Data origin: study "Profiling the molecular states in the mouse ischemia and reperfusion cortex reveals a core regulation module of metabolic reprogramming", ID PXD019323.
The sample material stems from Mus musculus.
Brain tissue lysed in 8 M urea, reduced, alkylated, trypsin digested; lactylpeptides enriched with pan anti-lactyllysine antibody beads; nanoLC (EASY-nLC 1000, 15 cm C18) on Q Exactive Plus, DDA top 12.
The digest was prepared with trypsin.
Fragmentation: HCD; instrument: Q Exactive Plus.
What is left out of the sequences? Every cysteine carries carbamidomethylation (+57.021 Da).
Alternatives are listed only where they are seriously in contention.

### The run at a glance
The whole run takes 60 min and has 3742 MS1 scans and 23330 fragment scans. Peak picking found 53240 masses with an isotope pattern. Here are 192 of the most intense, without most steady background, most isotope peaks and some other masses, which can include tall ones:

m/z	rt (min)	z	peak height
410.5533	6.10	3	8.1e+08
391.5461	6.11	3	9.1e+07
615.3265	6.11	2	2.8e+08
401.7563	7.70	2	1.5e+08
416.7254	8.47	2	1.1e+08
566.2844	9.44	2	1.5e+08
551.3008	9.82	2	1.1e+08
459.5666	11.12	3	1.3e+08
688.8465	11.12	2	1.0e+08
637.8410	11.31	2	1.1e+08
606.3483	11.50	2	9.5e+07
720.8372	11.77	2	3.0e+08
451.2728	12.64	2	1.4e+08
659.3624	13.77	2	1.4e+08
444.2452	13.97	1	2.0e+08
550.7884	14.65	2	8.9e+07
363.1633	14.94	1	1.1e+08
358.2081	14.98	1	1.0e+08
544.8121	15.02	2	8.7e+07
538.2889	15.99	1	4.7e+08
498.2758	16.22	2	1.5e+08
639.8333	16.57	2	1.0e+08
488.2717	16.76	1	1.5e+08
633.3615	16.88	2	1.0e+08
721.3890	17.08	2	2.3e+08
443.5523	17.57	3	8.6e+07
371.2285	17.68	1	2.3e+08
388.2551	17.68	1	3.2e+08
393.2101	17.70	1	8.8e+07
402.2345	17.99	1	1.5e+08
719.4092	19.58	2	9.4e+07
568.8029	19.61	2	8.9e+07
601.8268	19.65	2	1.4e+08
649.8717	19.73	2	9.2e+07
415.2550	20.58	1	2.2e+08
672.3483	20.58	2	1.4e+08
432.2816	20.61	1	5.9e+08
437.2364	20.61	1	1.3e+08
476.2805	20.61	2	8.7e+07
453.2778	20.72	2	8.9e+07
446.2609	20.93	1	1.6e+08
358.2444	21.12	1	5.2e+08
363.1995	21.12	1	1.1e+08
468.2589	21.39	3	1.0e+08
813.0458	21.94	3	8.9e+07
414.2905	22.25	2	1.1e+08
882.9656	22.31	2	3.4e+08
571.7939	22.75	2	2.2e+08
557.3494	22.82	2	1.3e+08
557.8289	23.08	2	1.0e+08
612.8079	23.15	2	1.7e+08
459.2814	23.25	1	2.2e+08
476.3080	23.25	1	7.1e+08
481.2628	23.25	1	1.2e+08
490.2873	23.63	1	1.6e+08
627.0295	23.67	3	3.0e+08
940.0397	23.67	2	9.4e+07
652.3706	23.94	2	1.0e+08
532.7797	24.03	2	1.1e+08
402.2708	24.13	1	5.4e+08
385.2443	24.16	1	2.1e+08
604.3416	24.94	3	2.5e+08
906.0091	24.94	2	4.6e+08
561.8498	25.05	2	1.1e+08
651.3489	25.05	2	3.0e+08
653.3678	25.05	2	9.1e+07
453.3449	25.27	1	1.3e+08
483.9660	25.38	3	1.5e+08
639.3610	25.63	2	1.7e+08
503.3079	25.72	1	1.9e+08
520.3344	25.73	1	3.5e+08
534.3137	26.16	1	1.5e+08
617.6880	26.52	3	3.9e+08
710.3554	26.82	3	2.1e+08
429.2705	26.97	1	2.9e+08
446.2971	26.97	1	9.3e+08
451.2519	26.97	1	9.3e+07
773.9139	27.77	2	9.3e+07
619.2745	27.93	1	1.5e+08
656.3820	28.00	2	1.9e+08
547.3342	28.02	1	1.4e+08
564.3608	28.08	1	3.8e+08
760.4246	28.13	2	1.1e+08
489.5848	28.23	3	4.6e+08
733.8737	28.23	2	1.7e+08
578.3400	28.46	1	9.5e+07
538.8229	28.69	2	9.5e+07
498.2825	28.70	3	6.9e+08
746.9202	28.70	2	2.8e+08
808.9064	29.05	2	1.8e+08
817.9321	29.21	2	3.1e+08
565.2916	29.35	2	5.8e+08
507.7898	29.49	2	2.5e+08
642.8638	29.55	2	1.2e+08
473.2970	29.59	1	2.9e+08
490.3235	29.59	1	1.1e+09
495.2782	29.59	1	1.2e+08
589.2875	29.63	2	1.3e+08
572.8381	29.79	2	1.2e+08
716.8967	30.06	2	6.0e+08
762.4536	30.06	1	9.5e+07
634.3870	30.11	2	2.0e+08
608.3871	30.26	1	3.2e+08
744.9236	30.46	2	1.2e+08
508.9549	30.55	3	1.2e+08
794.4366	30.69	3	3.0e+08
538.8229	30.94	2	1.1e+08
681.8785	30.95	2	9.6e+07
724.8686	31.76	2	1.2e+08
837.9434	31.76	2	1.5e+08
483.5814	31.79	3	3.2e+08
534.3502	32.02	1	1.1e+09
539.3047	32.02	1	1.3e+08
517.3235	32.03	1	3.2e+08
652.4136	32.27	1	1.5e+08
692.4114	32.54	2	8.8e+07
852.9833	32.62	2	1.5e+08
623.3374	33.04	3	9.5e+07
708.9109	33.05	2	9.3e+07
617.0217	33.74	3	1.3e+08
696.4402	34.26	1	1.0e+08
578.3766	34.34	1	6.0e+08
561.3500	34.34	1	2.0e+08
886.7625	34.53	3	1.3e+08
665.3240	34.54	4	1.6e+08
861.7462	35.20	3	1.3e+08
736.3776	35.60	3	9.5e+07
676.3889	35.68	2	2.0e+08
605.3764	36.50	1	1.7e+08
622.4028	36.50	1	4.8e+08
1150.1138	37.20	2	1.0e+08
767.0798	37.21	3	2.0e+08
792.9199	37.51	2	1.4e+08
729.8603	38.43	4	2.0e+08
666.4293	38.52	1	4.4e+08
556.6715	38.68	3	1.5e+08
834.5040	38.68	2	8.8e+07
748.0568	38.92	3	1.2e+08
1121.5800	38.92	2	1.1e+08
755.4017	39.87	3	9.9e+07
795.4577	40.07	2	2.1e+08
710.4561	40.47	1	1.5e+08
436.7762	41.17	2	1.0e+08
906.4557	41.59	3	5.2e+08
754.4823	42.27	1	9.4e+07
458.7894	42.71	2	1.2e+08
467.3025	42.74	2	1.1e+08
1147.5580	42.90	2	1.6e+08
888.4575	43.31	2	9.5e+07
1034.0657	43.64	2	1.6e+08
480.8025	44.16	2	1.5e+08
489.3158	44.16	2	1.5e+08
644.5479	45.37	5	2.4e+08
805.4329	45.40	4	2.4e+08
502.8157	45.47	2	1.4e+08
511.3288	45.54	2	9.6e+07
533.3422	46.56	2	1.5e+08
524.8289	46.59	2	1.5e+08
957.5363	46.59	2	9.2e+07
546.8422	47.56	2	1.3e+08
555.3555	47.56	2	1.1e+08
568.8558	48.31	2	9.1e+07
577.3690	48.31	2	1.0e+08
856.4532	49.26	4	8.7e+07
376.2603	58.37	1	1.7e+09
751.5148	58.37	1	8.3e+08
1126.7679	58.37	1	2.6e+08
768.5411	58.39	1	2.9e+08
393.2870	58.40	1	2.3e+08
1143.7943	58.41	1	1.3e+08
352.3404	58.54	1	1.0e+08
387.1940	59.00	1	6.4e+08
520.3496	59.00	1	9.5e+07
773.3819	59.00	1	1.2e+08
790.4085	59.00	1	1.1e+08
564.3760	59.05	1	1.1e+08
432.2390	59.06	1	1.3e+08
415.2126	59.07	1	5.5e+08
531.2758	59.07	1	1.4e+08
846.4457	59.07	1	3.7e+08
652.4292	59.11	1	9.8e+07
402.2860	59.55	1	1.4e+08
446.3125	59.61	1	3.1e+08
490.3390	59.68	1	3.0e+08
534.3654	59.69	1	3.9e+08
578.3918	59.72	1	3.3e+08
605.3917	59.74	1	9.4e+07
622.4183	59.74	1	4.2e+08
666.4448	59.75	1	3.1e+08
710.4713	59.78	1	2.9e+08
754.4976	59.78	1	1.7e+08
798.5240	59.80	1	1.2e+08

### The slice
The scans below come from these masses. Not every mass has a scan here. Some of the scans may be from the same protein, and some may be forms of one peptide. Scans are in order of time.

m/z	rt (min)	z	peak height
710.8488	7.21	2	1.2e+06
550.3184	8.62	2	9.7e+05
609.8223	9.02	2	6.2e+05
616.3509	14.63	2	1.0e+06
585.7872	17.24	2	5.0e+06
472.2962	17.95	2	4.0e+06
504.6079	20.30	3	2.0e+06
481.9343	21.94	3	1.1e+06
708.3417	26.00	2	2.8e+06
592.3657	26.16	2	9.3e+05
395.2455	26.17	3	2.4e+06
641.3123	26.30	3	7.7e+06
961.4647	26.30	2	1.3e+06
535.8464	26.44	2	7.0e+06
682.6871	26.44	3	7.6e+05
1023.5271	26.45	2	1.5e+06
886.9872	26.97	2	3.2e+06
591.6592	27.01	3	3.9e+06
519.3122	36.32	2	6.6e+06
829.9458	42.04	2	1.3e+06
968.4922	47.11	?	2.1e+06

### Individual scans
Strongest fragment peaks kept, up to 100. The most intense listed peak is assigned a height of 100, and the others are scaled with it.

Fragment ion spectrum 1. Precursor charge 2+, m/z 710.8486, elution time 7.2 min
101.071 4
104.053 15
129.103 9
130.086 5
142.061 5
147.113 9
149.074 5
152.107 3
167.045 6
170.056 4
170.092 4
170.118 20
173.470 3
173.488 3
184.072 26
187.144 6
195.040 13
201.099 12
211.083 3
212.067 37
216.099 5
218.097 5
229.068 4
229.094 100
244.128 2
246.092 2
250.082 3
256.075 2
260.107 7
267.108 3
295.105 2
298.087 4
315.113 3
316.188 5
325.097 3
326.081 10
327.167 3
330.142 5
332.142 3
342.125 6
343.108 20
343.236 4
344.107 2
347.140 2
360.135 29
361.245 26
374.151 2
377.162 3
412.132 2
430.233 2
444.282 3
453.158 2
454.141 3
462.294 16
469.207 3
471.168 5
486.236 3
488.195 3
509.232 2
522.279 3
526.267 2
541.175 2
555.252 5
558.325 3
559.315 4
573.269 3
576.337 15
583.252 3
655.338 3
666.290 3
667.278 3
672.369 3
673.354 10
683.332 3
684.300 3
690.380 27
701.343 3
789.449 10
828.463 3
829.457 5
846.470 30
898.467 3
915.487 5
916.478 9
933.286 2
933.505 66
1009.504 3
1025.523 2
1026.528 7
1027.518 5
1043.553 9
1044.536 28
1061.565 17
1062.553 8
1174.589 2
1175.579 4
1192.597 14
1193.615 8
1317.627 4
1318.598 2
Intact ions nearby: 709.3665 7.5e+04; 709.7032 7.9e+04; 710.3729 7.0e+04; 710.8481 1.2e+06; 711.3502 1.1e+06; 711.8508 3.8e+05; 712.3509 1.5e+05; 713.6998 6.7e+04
Call: NNMQSGVNNTK(hib)K
Confidence in the match: 0.90
Lower-ranked matches: nothing close
Protein: NADH dehydrogenase [ubiquinone] iron-sulfur protein 4, mitochondrial (Ndufs4, Q9CXZ1)
Assigned peaks: [(101.07, "imm Q"), (104.05, "imm M"), (129.10, "y1-H2O"), (130.09, "y1-NH3"), (147.11, "y1"), (201.10, "a2"), (211.08, "b2-H2O"), (212.07, "b2-NH3"), (216.10, "internal QS"), (218.10, "internal NM-CO"), (229.09, "b2"), (244.13, "internal SGV"), (246.09, "internal NM"), (260.11, "internal MQ"), (316.19, "internal TK(hib)"), (330.14, "internal NNT"), (332.14, "a3"), (342.13, "b3-H2O"), (343.11, "b3-NH3"), (343.24, "y2-H2O"), (347.14, "internal MQS"), (360.14, "b3"), (361.25, "y2"), (374.15, "internal NMQ"), (430.23, "internal NTK(hib)"), (444.28, "y3-H2O"), (462.29, "y3"), (471.17, "b4-NH3"), (488.20, "b4"), (522.28, "y9-H2O²⁺"), (558.33, "y4-H2O"), (559.32, "y4-NH3"), (576.34, "y4"), (672.37, "y5-H2O"), (673.35, "y5-NH3"), (690.38, "y5"), (789.45, "y6"), (828.46, "y7-H2O"), (846.47, "y7"), (915.49, "y8-H2O"), (916.48, "y8-NH3"), (933.51, "y8"), (1043.55, "y9-H2O"), (1044.54, "y9-NH3"), (1061.57, "y9"), (1174.59, "y10-H2O"), (1175.58, "y10-NH3"), (1192.60, "y10")]

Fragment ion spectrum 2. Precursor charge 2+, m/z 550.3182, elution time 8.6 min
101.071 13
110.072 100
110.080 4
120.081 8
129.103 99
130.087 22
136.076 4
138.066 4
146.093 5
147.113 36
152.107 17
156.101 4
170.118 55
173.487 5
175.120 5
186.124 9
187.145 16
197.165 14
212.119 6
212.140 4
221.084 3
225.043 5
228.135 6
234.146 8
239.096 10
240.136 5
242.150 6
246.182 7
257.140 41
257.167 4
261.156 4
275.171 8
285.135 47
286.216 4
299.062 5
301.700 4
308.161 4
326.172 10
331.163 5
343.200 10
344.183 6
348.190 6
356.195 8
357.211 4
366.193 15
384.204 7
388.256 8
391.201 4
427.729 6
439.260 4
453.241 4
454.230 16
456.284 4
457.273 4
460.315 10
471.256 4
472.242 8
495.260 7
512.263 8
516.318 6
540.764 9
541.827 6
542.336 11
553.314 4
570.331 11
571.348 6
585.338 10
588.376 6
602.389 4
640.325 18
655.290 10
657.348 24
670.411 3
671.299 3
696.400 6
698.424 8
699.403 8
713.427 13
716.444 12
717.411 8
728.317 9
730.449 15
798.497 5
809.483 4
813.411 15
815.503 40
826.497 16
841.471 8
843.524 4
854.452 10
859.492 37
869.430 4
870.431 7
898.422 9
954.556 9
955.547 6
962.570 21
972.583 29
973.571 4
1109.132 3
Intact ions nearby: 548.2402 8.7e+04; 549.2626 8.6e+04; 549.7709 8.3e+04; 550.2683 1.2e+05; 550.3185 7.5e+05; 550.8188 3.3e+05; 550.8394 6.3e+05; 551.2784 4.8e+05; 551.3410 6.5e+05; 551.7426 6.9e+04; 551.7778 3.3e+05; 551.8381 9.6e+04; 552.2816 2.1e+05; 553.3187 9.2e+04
Call: HFVQQK(hib)VK
Confidence in the match: 0.90
Lower-ranked matches: nothing close
Protein: Phosphatidylinositol 5-phosphate 4-kinase type-2 gamma (Pip4k2c, Q91XU3)
Assigned peaks: [(101.07, "imm Q"), (110.07, "imm H"), (120.08, "imm F"), (129.10, "y1-H2O"), (130.09, "y1-NH3"), (147.11, "y1"), (246.18, "y2"), (257.14, "a2"), (285.14, "b2"), (356.20, "internal VQQ"), (366.19, "b3-H2O"), (384.20, "b3"), (427.73, "b6²⁺"), (460.32, "y3"), (471.26, "internal QQK(hib)"), (512.26, "b4"), (571.35, "y4-NH3"), (588.38, "y4"), (640.33, "b5"), (699.40, "y5-NH3"), (815.50, "y6"), (854.45, "b6"), (962.57, "y7")]

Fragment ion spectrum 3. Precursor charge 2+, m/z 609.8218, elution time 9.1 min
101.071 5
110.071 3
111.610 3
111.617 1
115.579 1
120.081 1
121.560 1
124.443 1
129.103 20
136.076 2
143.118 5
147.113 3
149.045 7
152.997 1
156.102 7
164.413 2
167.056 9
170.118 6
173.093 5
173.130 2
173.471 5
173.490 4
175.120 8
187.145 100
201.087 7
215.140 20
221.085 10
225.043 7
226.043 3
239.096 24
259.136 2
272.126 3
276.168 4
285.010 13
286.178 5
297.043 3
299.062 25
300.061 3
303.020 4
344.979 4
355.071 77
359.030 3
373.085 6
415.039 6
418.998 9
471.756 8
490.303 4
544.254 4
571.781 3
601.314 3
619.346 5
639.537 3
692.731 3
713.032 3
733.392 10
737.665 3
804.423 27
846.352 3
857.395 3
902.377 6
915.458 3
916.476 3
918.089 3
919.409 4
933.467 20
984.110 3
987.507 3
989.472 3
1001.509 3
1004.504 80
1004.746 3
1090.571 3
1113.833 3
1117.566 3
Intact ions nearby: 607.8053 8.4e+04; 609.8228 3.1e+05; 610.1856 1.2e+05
Call: TIAEANEK(hib)TR
Confidence in the match: 0.90
Lower-ranked matches: nothing close
Protein: Laminin subunit gamma-1 (Lamc1, P02468)
Assigned peaks: [(173.09, "internal AE-CO"), (175.12, "y1"), (187.15, "a2"), (201.09, "internal AE"), (215.14, "b2"), (272.13, "internal AEA"), (276.17, "y2"), (286.18, "b3"), (490.30, "y3"), (601.31, "p-NH3²⁺"), (619.35, "y4"), (733.39, "y5"), (804.42, "y6"), (915.46, "y7-H2O"), (933.47, "y7"), (1004.50, "y8")]

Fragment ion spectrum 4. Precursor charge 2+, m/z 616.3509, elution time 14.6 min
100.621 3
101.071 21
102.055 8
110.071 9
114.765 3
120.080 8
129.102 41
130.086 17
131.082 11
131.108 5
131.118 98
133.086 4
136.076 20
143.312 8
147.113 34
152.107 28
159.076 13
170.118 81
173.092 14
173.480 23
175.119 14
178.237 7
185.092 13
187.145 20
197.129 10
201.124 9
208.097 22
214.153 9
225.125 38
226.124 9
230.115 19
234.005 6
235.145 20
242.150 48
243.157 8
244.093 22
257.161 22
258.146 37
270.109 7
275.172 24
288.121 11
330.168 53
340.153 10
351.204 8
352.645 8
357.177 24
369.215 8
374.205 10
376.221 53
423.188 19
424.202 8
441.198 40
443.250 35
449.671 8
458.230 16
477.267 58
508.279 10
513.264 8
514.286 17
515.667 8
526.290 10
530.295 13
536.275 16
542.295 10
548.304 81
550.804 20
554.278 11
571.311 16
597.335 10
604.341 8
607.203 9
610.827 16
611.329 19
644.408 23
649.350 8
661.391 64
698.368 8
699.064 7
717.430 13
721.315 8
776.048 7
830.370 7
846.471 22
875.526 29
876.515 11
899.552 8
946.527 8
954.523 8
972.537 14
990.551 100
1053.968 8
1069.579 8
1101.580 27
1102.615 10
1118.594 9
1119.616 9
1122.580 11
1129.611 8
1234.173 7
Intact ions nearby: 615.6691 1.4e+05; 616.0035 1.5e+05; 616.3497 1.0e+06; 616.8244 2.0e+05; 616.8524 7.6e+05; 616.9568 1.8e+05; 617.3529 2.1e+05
Call: LQDK(hib)LATTQK
Confidence in the match: 0.90
Lower-ranked matches: nothing close
Protein: Mitoregulin (Mtln, Q8BT35)
Assigned peaks: [(101.07, "imm Q"), (129.10, "y1-H2O"), (130.09, "y1-NH3"), (147.11, "y1"), (214.15, "a2"), (225.13, "b2-NH3"), (242.15, "b2"), (257.16, "y2-H2O"), (258.15, "y2-NH3"), (275.17, "y2"), (340.15, "b3-NH3"), (357.18, "b3"), (369.22, "b6-H2O²⁺"), (376.22, "y3"), (443.25, "internal DK(hib)L"), (477.27, "y4"), (514.29, "internal DK(hib)LA"), (530.30, "y5-H2O"), (548.30, "y5"), (550.80, "y9-H2O²⁺"), (554.28, "b4-NH3"), (571.31, "b4"), (661.39, "y6"), (875.53, "y7"), (972.54, "y8-H2O"), (990.55, "y8"), (1101.58, "y9-NH3")]

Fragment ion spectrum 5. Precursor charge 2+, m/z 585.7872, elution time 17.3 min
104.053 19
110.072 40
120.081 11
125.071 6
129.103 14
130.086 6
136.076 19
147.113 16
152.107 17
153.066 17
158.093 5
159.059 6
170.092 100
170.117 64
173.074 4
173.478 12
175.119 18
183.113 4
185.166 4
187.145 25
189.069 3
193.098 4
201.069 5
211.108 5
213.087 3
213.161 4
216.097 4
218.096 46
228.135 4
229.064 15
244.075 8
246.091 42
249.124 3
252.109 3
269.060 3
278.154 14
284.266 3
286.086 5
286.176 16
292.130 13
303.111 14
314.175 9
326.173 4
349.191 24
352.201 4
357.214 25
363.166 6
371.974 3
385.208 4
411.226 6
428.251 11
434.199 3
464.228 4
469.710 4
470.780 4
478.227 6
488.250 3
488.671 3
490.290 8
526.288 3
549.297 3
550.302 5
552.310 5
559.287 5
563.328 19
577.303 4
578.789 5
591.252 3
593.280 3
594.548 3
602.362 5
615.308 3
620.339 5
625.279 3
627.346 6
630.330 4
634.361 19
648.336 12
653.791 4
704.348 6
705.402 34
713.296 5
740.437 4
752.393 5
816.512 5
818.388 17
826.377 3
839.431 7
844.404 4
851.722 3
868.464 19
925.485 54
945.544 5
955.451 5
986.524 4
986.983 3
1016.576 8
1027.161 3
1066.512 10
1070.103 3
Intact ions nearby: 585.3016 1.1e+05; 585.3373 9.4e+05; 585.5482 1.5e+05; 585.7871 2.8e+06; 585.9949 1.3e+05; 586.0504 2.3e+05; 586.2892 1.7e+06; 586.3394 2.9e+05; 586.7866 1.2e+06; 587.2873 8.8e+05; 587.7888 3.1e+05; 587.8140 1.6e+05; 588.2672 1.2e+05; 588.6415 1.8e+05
Call: NMGYAAK(hib)AMK
Confidence in the match: 0.90
Lower-ranked matches: nothing close
Protein: Charged multivesicular body protein 4b (Chmp4b, Q9D8B3)
Assigned peaks: [(104.05, "imm M"), (129.10, "y1-H2O"), (130.09, "y1-NH3"), (136.08, "imm Y"), (147.11, "y1"), (218.10, "a2"), (229.06, "b2-NH3"), (246.09, "b2"), (278.15, "y2"), (286.09, "b3-NH3"), (292.13, "internal GYA"), (303.11, "b3"), (349.19, "y3"), (357.21, "internal AAK(hib)"), (363.17, "internal GYAA"), (428.25, "internal AAK(hib)A"), (563.33, "y4"), (634.36, "y5"), (705.40, "y6"), (868.46, "y7"), (925.49, "y8")]

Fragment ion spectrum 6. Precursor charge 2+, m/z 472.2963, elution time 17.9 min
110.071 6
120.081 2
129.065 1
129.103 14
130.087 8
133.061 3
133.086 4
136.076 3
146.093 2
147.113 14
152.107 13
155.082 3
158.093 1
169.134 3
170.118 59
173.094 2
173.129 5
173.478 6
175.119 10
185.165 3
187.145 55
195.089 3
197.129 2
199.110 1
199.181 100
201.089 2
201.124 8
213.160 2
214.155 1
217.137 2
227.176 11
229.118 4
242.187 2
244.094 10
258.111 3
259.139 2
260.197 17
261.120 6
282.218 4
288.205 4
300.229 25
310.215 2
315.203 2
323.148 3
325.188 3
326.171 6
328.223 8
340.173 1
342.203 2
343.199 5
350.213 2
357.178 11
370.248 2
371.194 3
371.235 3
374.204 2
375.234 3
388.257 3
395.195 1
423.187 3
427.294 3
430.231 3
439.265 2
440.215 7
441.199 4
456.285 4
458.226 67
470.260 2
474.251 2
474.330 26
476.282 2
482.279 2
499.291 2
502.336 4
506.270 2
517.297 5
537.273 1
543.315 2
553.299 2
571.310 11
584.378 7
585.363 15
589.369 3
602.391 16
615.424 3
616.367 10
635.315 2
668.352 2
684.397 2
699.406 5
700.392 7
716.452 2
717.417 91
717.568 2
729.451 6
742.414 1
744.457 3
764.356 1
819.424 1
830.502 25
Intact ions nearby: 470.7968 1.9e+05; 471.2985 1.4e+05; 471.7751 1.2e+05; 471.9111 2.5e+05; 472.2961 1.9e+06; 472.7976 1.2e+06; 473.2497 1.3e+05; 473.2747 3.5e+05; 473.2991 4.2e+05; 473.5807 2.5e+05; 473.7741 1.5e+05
Call: LIDQK(hib)LK
Confidence in the match: 0.85
Lower-ranked matches: LLDQK(hib)IK (prob. 0.05)
These differ only by I and L, which have the same mass.
Protein: Laminin subunit gamma-1 (Lamc1, P02468) (or a close relative)
Assigned peaks for the leading candidate: [(129.10, "y1-H2O"), (130.09, "y1-NH3"), (147.11, "y1"), (199.18, "a2"), (201.12, "internal ID-CO"), (227.18, "b2"), (229.12, "internal ID"), (242.19, "y2-H2O"), (244.09, "internal DQ"), (260.20, "y2"), (300.23, "internal K(hib)L-CO"), (315.20, "internal QK(hib)-CO"), (328.22, "internal K(hib)L"), (342.20, "b3"), (343.20, "internal QK(hib)"), (357.18, "internal IDQ"), (456.29, "internal QK(hib)L"), (458.23, "internal DQK(hib)"), (470.26, "b4"), (474.33, "y3"), (571.31, "internal IDQK(hib)"), (584.38, "y4-H2O"), (585.36, "y4-NH3"), (602.39, "y4"), (684.40, "b5"), (699.41, "y5-H2O"), (700.39, "y5-NH3"), (717.42, "y5"), (830.50, "y6")]

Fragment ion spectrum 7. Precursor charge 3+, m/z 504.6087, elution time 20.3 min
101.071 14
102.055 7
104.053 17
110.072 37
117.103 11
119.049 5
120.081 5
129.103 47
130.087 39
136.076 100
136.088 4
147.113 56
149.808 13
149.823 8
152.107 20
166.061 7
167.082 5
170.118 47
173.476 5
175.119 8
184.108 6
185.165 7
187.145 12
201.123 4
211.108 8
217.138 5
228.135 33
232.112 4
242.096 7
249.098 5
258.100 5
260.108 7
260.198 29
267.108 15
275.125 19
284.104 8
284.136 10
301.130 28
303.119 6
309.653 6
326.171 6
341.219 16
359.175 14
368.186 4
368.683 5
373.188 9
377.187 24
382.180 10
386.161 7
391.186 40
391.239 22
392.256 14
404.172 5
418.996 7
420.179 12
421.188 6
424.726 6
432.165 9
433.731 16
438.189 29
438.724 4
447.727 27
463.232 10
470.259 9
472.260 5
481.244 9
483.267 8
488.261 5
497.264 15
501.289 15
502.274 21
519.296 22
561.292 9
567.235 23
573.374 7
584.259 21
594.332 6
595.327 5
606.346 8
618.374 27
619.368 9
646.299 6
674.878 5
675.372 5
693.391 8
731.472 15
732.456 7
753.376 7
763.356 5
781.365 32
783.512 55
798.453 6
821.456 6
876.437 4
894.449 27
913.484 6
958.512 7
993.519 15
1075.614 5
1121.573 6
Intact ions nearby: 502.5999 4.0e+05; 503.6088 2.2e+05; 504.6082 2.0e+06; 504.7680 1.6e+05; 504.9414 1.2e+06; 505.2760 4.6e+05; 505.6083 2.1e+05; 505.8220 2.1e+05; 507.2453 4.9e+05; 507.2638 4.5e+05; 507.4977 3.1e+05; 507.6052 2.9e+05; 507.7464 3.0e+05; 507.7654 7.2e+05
Call: YHHEK(hib)LVQMLK
Confidence in the match: 0.90
Lower-ranked matches: nothing close
Protein: PI-PLC X domain-containing protein 3 (Plcxd3, Q8BLJ3)
Assigned peaks: [(101.07, "imm Q"), (102.06, "imm E"), (104.05, "imm M"), (110.07, "imm H"), (129.10, "y1-H2O"), (130.09, "y1-NH3"), (136.08, "imm Y"), (147.11, "y1"), (228.14, "internal VQ"), (232.11, "internal QM-CO"), (249.10, "internal HE-H2O"), (260.11, "internal QM"), (260.20, "y2"), (267.11, "internal HE"), (275.13, "internal HH"), (301.13, "b2"), (341.22, "internal LVQ"), (359.18, "internal VQM"), (373.19, "internal QML"), (382.18, "b5-H2O²⁺"), (386.16, "internal HHE-H2O"), (391.19, "b5²⁺"), (391.24, "y3"), (404.17, "internal HHE"), (420.18, "b3-H2O"), (438.19, "b3"), (438.72, "b6-H2O²⁺"), (447.73, "b6²⁺"), (463.23, "internal HEK(hib)-H2O"), (472.26, "internal LVQM"), (481.24, "internal HEK(hib)"), (488.26, "b7-H2O²⁺"), (497.26, "b7²⁺"), (501.29, "y4-H2O"), (502.27, "y4-NH3"), (519.30, "y4"), (561.29, "b8²⁺"), (567.24, "b4"), (606.35, "y9²⁺"), (674.88, "y10²⁺"), (763.36, "b5-H2O"), (781.37, "b5"), (876.44, "b6-H2O"), (894.45, "b6"), (993.52, "b7"), (1121.57, "b8")]

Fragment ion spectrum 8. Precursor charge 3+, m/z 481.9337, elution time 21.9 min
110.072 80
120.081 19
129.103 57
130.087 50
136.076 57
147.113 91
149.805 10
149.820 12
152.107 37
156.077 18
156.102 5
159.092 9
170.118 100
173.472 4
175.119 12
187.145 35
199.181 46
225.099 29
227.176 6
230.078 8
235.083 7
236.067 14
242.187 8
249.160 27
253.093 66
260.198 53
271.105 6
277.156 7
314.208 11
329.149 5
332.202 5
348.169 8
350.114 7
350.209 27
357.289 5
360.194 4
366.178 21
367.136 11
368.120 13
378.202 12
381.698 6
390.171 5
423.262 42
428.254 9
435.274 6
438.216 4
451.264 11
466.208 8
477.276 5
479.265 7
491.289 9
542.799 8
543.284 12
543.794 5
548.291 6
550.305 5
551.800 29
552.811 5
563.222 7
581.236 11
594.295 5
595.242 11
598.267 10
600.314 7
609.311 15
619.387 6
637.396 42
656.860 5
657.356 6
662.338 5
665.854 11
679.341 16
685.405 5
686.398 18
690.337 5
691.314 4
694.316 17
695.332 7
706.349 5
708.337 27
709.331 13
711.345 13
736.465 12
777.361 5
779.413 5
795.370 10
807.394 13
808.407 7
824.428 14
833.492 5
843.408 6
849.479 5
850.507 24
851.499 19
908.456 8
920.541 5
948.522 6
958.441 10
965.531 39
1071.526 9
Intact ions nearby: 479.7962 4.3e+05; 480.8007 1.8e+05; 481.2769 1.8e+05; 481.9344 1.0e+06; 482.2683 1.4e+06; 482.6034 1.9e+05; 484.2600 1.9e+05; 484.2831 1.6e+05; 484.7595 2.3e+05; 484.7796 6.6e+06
Call: LLDHDNVK(hib)YLK
Confidence in the match: 0.90
Lower-ranked matches: nothing close
Protein: Ganglioside-induced differentiation-associated protein 1 (Gdap1, O88741)
Assigned peaks: [(110.07, "imm H"), (129.10, "y1-H2O"), (130.09, "y1-NH3"), (136.08, "imm Y"), (147.11, "y1"), (199.18, "a2"), (225.10, "internal DH-CO"), (227.18, "b2"), (230.08, "internal DN"), (242.19, "y2-H2O"), (249.16, "internal YL-CO"), (253.09, "internal DH"), (260.20, "y2"), (277.16, "internal YL"), (314.21, "a3"), (329.15, "internal DNV"), (350.21, "internal K(hib)Y-CO"), (366.18, "internal LDH"), (367.14, "internal HDN"), (368.12, "internal DHD"), (378.20, "internal K(hib)Y"), (423.26, "y3"), (428.25, "internal NVK(hib)"), (466.21, "internal HDNV"), (477.28, "internal VK(hib)Y"), (479.27, "b4"), (491.29, "internal K(hib)YL"), (542.80, "y8-H2O²⁺"), (543.28, "y8-NH3²⁺"), (551.80, "y8²⁺"), (594.30, "b5"), (600.31, "y9-H2O²⁺"), (609.31, "y9²⁺"), (619.39, "y4-H2O"), (637.40, "y4"), (656.86, "y10-H2O²⁺"), (657.36, "y10-H2O²⁺ 13C"), (665.85, "y10²⁺"), (691.31, "b6-NH3"), (708.34, "b6"), (736.47, "y5"), (779.41, "a7"), (807.39, "b7"), (833.49, "y6-NH3"), (850.51, "y6"), (948.52, "y7-NH3"), (965.53, "y7")]

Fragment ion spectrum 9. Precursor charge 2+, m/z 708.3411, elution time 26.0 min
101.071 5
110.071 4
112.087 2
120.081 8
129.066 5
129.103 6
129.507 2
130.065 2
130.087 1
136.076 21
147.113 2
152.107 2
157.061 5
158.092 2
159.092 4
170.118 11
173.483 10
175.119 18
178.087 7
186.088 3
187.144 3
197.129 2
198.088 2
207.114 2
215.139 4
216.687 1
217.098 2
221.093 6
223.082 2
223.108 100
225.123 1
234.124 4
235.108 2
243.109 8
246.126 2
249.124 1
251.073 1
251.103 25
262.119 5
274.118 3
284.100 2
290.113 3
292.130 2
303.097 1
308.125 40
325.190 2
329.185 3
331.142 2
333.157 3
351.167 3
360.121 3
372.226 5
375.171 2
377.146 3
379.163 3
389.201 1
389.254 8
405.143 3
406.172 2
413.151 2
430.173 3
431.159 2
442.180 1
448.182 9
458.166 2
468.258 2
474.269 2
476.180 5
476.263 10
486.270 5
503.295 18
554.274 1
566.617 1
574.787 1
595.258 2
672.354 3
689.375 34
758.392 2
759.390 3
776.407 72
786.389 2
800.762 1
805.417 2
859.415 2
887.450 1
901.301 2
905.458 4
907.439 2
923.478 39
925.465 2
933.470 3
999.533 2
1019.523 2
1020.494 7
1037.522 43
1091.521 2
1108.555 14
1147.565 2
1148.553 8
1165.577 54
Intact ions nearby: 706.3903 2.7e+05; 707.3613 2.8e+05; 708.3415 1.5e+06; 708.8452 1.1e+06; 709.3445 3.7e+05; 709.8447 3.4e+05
Call: SYGANFSWNK(hib)R
Confidence in the match: 0.90
Lower-ranked matches: nothing close
Protein: NADH dehydrogenase [ubiquinone] iron-sulfur protein 4, mitochondrial (Ndufs4, Q9CXZ1)
Assigned peaks: [(101.07, "internal GA-CO"), (112.09, "imm R-NH3"), (120.08, "imm F"), (129.07, "internal GA"), (136.08, "imm Y"), (158.09, "y1-NH3"), (159.09, "imm W"), (175.12, "y1"), (186.09, "internal AN"), (207.11, "internal FS-CO"), (217.10, "internal FS-H2O"), (221.09, "internal YG"), (223.11, "a2"), (234.12, "internal NF-CO"), (235.11, "internal FS"), (243.11, "internal GAN"), (246.13, "internal SW-CO"), (251.10, "b2"), (262.12, "internal NF"), (274.12, "internal SW"), (290.11, "b3-H2O"), (292.13, "internal YGA"), (308.13, "b3"), (329.19, "internal NK(hib)"), (333.16, "internal ANF"), (351.17, "a4"), (372.23, "y2-NH3"), (379.16, "b4"), (389.25, "y2"), (406.17, "internal YGAN"), (476.18, "b5-NH3"), (486.27, "y3-NH3"), (503.30, "y3"), (672.35, "y4-NH3"), (689.38, "y4"), (758.39, "y5-H2O"), (776.41, "y5"), (905.46, "y6-H2O"), (923.48, "y6"), (1020.49, "y7-NH3"), (1037.52, "y7"), (1091.52, "y8-NH3"), (1108.56, "y8"), (1147.57, "y9-H2O"), (1148.55, "y9-NH3"), (1165.58, "y9")]

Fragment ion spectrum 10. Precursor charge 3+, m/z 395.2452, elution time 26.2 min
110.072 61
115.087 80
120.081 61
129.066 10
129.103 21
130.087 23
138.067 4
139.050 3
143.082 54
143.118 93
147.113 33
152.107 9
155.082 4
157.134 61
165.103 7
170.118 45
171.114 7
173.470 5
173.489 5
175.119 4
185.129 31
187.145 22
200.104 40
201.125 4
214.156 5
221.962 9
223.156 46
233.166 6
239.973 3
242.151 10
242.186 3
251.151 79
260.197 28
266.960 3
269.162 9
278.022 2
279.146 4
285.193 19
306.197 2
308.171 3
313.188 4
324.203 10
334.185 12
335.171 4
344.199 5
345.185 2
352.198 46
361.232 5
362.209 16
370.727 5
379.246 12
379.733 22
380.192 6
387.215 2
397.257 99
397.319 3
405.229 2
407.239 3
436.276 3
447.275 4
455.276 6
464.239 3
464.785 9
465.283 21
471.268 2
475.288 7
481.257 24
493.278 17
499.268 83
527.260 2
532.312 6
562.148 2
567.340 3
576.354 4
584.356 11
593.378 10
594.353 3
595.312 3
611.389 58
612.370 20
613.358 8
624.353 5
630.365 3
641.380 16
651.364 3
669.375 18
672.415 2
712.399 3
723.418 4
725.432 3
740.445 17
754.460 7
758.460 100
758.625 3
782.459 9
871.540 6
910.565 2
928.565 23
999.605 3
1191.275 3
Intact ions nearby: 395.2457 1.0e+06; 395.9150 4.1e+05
Call: IAAGIFK(hib)HLK
Confidence in the match: 0.90
Lower-ranked matches: nothing close
Protein: BRO1 domain-containing protein BROX (Brox, Q8K2Q7)
Assigned peaks: [(110.07, "imm H"), (120.08, "imm F"), (129.10, "y1-H2O"), (130.09, "y1-NH3"), (147.11, "y1"), (157.13, "a2"), (185.13, "b2"), (200.10, "internal AAG"), (242.15, "internal AGI"), (242.19, "y2-H2O"), (260.20, "y2"), (285.19, "a4"), (306.20, "y4²⁺"), (313.19, "b4"), (379.25, "y3-H2O"), (379.73, "y5²⁺"), (397.26, "y3"), (436.28, "y6²⁺"), (464.79, "y7²⁺"), (465.28, "internal K(hib)HL"), (499.27, "internal FK(hib)H"), (532.31, "internal GIFK(hib)"), (593.38, "y4-H2O"), (611.39, "y4"), (758.46, "y5"), (871.54, "y6"), (928.57, "y7"), (999.61, "y8")]

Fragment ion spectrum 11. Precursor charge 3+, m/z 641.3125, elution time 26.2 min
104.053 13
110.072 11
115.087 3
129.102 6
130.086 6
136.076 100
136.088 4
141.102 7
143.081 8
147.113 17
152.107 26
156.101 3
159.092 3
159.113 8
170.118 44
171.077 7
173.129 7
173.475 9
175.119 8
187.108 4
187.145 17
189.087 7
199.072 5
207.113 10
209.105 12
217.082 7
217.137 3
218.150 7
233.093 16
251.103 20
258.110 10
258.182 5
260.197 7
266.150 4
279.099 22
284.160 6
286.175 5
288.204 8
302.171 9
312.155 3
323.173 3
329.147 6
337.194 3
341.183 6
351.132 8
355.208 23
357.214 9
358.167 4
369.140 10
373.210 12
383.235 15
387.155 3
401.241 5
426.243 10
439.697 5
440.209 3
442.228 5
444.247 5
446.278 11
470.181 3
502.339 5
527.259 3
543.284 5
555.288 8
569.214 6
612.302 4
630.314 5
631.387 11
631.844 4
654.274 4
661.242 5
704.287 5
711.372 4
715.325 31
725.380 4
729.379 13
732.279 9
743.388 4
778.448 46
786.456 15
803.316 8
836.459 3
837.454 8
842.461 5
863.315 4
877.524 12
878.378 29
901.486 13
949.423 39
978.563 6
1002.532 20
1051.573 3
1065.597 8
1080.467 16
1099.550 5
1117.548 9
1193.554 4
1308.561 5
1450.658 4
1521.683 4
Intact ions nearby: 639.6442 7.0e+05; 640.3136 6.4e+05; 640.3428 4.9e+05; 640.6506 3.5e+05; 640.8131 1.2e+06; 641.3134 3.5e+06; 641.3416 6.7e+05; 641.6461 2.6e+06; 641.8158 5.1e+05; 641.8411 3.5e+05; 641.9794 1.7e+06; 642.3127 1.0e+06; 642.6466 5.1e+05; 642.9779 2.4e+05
Call: VSK(hib)AAADLMAYCEAHAK
Confidence in the match: 0.90
Lower-ranked matches: nothing close
Protein: Guanine nucleotide-binding protein G(I)/G(S)/G(O) subunit gamma-2 (Gng2, P63213)
Assigned peaks: [(104.05, "imm M"), (110.07, "imm H"), (129.10, "y1-H2O"), (130.09, "y1-NH3"), (136.08, "imm Y"), (147.11, "y1"), (159.11, "a2"), (187.11, "b2"), (218.15, "y2"), (258.11, "internal AAD"), (329.15, "internal AAAD"), (355.21, "y3"), (357.21, "internal K(hib)AA"), (358.17, "y6²⁺"), (373.21, "internal SK(hib)A"), (383.24, "b3-H2O"), (401.24, "b3"), (426.24, "y4"), (439.70, "y7²⁺"), (444.25, "internal SK(hib)AA"), (555.29, "y5"), (711.37, "b7-H2O"), (715.33, "y6"), (729.38, "b7"), (842.46, "b8"), (878.38, "y7"), (949.42, "y8"), (1080.47, "y9"), (1193.55, "y10"), (1308.56, "y11"), (1450.66, "y13"), (1521.68, "y14")]

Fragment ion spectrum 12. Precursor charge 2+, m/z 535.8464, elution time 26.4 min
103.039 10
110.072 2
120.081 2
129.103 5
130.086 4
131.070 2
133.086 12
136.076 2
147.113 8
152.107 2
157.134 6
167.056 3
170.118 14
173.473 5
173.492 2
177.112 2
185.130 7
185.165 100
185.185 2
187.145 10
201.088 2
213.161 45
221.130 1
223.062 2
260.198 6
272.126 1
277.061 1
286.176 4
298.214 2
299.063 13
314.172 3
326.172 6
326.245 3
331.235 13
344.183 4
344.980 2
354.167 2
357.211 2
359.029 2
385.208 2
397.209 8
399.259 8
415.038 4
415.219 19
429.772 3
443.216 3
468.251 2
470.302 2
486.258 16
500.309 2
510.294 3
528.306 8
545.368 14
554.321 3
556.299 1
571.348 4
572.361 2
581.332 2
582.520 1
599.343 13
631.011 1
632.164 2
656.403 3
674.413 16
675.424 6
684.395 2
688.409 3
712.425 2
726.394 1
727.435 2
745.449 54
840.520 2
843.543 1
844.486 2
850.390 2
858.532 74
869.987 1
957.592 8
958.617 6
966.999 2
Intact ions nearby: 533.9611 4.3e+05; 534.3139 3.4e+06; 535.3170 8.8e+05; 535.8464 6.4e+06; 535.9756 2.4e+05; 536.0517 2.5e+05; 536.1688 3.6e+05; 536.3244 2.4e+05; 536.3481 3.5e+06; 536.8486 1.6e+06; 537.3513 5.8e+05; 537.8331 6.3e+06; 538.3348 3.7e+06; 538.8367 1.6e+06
Call: LVIAEK(hib)ALK
Confidence in the match: 0.90
Lower-ranked matches: nothing close
Protein: Ganglioside-induced differentiation-associated protein 1 (Gdap1, O88741)
Assigned peaks: [(129.10, "y1-H2O"), (130.09, "y1-NH3"), (147.11, "y1"), (157.13, "internal IA-CO"), (185.13, "internal IA"), (185.17, "a2"), (201.09, "internal AE"), (213.16, "b2"), (260.20, "y2"), (286.18, "internal K(hib)A"), (314.17, "internal IAE"), (326.17, "internal EK(hib)-H2O"), (326.25, "b3"), (331.24, "y3"), (344.18, "internal EK(hib)"), (397.21, "internal AEK(hib)-H2O"), (399.26, "internal K(hib)AL"), (415.22, "internal AEK(hib)"), (429.77, "y7²⁺"), (470.30, "y8-H2O²⁺"), (486.26, "internal AEK(hib)A"), (528.31, "internal IAEK(hib)"), (545.37, "y4"), (656.40, "y5-H2O"), (674.41, "y5"), (727.44, "y6-H2O"), (745.45, "y6"), (840.52, "y7-H2O"), (858.53, "y7")]

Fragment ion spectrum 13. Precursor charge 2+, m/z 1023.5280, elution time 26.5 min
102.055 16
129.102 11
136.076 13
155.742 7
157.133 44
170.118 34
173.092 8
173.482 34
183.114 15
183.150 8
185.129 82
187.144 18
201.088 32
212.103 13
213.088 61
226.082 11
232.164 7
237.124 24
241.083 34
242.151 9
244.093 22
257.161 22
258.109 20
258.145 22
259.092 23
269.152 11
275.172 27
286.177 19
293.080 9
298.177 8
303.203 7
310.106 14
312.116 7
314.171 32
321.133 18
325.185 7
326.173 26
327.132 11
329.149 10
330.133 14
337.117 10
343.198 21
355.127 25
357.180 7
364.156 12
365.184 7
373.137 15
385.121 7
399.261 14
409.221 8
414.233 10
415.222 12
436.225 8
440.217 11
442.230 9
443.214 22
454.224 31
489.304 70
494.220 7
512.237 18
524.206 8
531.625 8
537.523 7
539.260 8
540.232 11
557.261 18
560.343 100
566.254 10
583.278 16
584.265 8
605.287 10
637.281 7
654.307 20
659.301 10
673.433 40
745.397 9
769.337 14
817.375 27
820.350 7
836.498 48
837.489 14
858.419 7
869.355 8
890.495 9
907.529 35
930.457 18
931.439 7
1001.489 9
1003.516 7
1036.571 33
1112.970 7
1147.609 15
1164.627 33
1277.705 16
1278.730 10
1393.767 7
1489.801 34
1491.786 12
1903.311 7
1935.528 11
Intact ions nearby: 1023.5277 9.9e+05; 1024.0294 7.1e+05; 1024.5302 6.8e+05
Call: LAEENPDLQEAYIAK(hib)QK
Confidence in the match: 0.90
Lower-ranked matches: nothing close
Protein: Ganglioside-induced differentiation-associated protein 1 (Gdap1, O88741)
Assigned peaks: [(102.06, "imm E"), (129.10, "y1-H2O"), (136.08, "imm Y"), (157.13, "a2"), (173.09, "internal AE-CO"), (185.13, "b2"), (201.09, "internal AE"), (212.10, "internal NP"), (213.09, "internal PD"), (226.08, "internal EN-H2O"), (241.08, "internal EE-H2O"), (242.15, "internal LQ"), (244.09, "internal EN"), (257.16, "y2-H2O"), (258.11, "internal QE"), (258.15, "y2-NH3"), (259.09, "internal EE"), (275.17, "y2"), (286.18, "a3"), (314.17, "b3"), (326.17, "internal PDL"), (327.13, "internal NPD"), (329.15, "internal QEA"), (330.13, "internal AEE"), (343.20, "internal K(hib)Q"), (355.13, "internal EEN-H2O"), (357.18, "internal DLQ"), (373.14, "internal EEN"), (399.26, "internal IAK(hib)"), (414.23, "internal AK(hib)Q"), (415.22, "a4"), (440.22, "internal NPDL"), (442.23, "internal LQEA"), (443.21, "b4"), (489.30, "y3"), (540.23, "b5-NH3"), (557.26, "b5"), (560.34, "y4"), (637.28, "b6-NH3"), (654.31, "b6"), (673.43, "y5"), (745.40, "y12²⁺"), (769.34, "b7"), (836.50, "y6"), (858.42, "y14-NH3²⁺"), (890.50, "y7-NH3"), (907.53, "y7"), (1036.57, "y8"), (1147.61, "y9-NH3"), (1164.63, "y9"), (1277.71, "y10"), (1489.80, "y12")]

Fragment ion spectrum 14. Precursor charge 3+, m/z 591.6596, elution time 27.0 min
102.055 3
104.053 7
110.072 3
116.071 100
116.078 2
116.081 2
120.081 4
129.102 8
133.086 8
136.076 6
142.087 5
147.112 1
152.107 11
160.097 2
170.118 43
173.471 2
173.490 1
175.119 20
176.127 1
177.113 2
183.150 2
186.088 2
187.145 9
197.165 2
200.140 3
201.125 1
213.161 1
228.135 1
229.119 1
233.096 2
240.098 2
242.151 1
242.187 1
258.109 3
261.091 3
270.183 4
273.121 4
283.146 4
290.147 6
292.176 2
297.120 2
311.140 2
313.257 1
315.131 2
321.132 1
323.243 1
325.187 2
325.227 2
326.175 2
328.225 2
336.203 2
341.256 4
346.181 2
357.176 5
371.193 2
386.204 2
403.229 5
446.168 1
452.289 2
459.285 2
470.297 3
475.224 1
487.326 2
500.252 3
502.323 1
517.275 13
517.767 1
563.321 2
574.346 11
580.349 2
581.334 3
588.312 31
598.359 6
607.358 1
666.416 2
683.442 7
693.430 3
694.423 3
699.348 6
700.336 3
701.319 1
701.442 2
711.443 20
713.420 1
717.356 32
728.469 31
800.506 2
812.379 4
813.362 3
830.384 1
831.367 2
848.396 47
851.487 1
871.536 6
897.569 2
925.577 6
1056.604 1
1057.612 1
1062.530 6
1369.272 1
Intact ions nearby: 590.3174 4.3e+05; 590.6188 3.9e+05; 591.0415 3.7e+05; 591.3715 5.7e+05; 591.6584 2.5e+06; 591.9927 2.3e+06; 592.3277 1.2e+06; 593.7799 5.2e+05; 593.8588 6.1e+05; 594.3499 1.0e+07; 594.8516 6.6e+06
Call: KLVEQLK(hib)MEANIDR
Confidence in the match: 0.90
Lower-ranked matches: nothing close
Protein: Guanine nucleotide-binding protein G(I)/G(S)/G(O) subunit gamma-2 (Gng2, P63213)
Assigned peaks: [(102.06, "imm E"), (104.05, "imm M"), (175.12, "y1"), (186.09, "internal AN"), (200.14, "internal NI-CO"), (201.13, "internal VE-CO"), (213.16, "internal LV"), (228.14, "internal NI"), (229.12, "internal VE"), (233.10, "internal ME-CO"), (240.10, "internal EQ-H2O"), (242.15, "internal QL"), (242.19, "b2"), (258.11, "internal EQ"), (261.09, "internal ME"), (273.12, "y2-NH3"), (290.15, "y2"), (297.12, "internal EAN-H2O"), (313.26, "a3"), (315.13, "internal EAN"), (323.24, "b3-H2O"), (328.23, "internal LK(hib)"), (341.26, "b3"), (346.18, "internal K(hib)M"), (357.18, "internal VEQ"), (371.19, "internal EQL"), (386.20, "y3-NH3"), (403.23, "y3"), (452.29, "b4-H2O"), (470.30, "b4"), (475.22, "internal K(hib)ME"), (500.25, "y4-NH3"), (517.28, "y4"), (580.35, "b5-H2O"), (581.33, "b5-NH3"), (588.31, "y5"), (598.36, "b5"), (693.43, "b6-H2O"), (694.42, "b6-NH3"), (699.35, "y6-H2O"), (711.44, "b6"), (717.36, "y6"), (830.38, "y7-H2O"), (831.37, "y7-NH3"), (848.40, "y7"), (925.58, "b7"), (1062.53, "y8")]

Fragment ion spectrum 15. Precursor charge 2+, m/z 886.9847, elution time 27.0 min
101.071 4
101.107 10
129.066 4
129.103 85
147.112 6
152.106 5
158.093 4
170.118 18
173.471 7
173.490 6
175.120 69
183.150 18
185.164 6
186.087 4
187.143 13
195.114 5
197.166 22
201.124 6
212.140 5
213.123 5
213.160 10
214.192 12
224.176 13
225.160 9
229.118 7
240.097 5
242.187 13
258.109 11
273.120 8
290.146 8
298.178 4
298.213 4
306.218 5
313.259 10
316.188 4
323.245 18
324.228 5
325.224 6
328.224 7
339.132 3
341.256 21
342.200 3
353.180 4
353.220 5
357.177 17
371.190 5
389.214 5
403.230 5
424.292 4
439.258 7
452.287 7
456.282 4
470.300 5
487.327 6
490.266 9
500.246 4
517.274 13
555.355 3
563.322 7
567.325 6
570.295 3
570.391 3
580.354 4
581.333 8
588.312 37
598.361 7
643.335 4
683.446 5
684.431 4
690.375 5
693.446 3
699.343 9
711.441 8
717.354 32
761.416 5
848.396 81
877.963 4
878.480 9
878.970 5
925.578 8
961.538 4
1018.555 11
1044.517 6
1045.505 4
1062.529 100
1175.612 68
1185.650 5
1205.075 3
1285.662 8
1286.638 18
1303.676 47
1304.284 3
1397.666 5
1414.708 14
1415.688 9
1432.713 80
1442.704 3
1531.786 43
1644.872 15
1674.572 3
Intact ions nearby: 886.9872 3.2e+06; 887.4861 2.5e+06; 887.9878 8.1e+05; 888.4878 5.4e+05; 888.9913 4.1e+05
The same neutral mass as scan 14, in a different charge state and at about the same time. Shared peaks include scan 14's y1, y2, y3, y4, y5, y6, y7 and y8.
Call: KLVEQLK(hib)MEANIDR
Confidence in the match: 0.90
Lower-ranked matches: nothing close
Protein: Guanine nucleotide-binding protein G(I)/G(S)/G(O) subunit gamma-2 (Gng2, P63213)
Assigned peaks: [(101.07, "imm Q"), (101.11, "a1"), (158.09, "y1-NH3"), (175.12, "y1"), (185.16, "internal LV-CO"), (186.09, "internal AN"), (201.12, "internal VE-CO"), (213.16, "internal LV"), (214.19, "a2"), (224.18, "b2-H2O"), (225.16, "b2-NH3"), (229.12, "internal VE"), (240.10, "internal EQ-H2O"), (242.19, "b2"), (258.11, "internal EQ"), (273.12, "y2-NH3"), (290.15, "y2"), (313.26, "a3"), (323.25, "b3-H2O"), (324.23, "b3-NH3"), (328.22, "internal LK(hib)"), (341.26, "b3"), (357.18, "internal VEQ"), (403.23, "y3"), (452.29, "b4-H2O"), (456.28, "internal QLK(hib)"), (470.30, "b4"), (500.25, "y4-NH3"), (517.27, "y4"), (570.30, "y5-H2O"), (580.35, "b5-H2O"), (581.33, "b5-NH3"), (588.31, "y5"), (598.36, "b5"), (643.34, "y10-H2O²⁺"), (683.45, "a6"), (699.34, "y6-H2O"), (711.44, "b6"), (717.35, "y6"), (848.40, "y7"), (878.48, "p-NH3²⁺"), (925.58, "b7"), (1044.52, "y8-H2O"), (1045.51, "y8-NH3"), (1062.53, "y8"), (1175.61, "y9"), (1185.65, "b9"), (1285.66, "y10-H2O"), (1286.64, "y10-NH3"), (1303.68, "y10"), (1414.71, "y11-H2O"), (1415.69, "y11-NH3"), (1432.71, "y11"), (1531.79, "y12"), (1644.87, "y13")]

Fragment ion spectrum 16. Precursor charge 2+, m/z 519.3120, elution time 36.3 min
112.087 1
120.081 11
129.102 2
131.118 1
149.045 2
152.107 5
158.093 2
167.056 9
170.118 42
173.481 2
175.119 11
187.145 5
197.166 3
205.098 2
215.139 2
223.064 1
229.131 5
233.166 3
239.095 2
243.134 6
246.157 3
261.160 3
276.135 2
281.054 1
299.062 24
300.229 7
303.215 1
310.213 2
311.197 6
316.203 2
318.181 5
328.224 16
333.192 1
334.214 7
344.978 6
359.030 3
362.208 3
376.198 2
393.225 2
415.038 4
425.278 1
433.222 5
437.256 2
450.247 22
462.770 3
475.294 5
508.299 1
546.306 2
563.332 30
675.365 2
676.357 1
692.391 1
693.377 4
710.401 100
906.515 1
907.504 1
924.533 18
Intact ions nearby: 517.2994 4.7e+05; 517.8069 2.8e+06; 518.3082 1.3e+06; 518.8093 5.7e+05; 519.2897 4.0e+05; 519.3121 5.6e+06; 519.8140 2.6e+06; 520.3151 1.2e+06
Call: LK(hib)FLGFAR
Confidence in the match: 0.90
Lower-ranked matches: nothing close
Protein: Ganglioside-induced differentiation-associated protein 1 (Gdap1, O88741)
Assigned peaks: [(112.09, "imm R-NH3"), (120.08, "imm F"), (158.09, "y1-NH3"), (175.12, "y1"), (205.10, "internal GF"), (229.13, "y2-NH3"), (233.17, "internal FL-CO"), (246.16, "y2"), (261.16, "internal FL"), (276.14, "internal GFA"), (300.23, "a2"), (310.21, "b2-H2O"), (311.20, "b2-NH3"), (318.18, "internal FLG"), (328.22, "b2"), (334.21, "internal K(hib)F-CO"), (362.21, "internal K(hib)F"), (376.20, "y3-NH3"), (393.23, "y3"), (433.22, "y4-NH3"), (450.25, "y4"), (462.77, "y7²⁺"), (475.29, "b3"), (546.31, "y5-NH3"), (563.33, "y5"), (693.38, "y6-NH3"), (710.40, "y6"), (907.50, "y7-NH3"), (924.53, "y7")]

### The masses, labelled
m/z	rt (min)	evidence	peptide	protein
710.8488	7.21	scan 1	NNMQSGVNNTK(hib)K	Ndufs4
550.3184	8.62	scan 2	HFVQQK(hib)VK	Pip4k2c
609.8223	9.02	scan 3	TIAEANEK(hib)TR	Lamc1
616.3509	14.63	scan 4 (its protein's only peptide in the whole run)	LQDK(hib)LATTQK	Mtln (rests on one peptide)
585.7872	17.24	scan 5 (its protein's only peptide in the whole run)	NMGYAAK(hib)AMK	Chmp4b (rests on one peptide)
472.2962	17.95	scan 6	LIDQK(hib)LK	Lamc1 (or a close relative)
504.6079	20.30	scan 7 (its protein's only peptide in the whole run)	YHHEK(hib)LVQMLK	Plcxd3 (rests on one peptide)
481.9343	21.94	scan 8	LLDHDNVK(hib)YLK	Gdap1
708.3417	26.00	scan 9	SYGANFSWNK(hib)R	Ndufs4
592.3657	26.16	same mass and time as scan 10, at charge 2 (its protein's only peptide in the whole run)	IAAGIFK(hib)HLK	Brox (rests on one peptide)
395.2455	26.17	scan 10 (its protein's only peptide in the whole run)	IAAGIFK(hib)HLK	Brox (rests on one peptide)
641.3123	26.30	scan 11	VSK(hib)AAADLMAYCEAHAK	Gng2
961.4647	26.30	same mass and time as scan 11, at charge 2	VSK(hib)AAADLMAYCEAHAK	Gng2
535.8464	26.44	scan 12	LVIAEK(hib)ALK	Gdap1
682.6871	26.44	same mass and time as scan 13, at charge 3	LAEENPDLQEAYIAK(hib)QK	Gdap1
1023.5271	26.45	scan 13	LAEENPDLQEAYIAK(hib)QK	Gdap1
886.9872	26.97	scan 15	KLVEQLK(hib)MEANIDR	Gng2
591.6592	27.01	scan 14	KLVEQLK(hib)MEANIDR	Gng2
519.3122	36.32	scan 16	LK(hib)FLGFAR	Gdap1
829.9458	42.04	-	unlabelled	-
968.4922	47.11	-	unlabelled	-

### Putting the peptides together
- Scans 1 and 9: 2 peptides of NADH dehydrogenase [ubiquinone] iron-sulfur protein 4, mitochondrial (Ndufs4, Q9CXZ1). These scans cover residues 85-96 and 159-169 of its 175 residues.
- Scans 3 and 6: 2 peptides of Laminin subunit gamma-1 (Lamc1, P02468). These scans cover residues 1297-1303 and 1395-1404 of its 1607 residues. 1 of the peptides could also come from a close relative.
- Scans 8, 12, 13 and 16: 4 peptides of Ganglioside-induced differentiation-associated protein 1 (Gdap1, O88741). These scans cover residues 42-50, 174-190, 196-206 and 258-265 of its 358 residues.
- Scans 11, 14 and 15: 2 peptides of Guanine nucleotide-binding protein G(I)/G(S)/G(O) subunit gamma-2 (Gng2, P63213). These scans cover residues 14-27 and 30-46 of its 71 residues.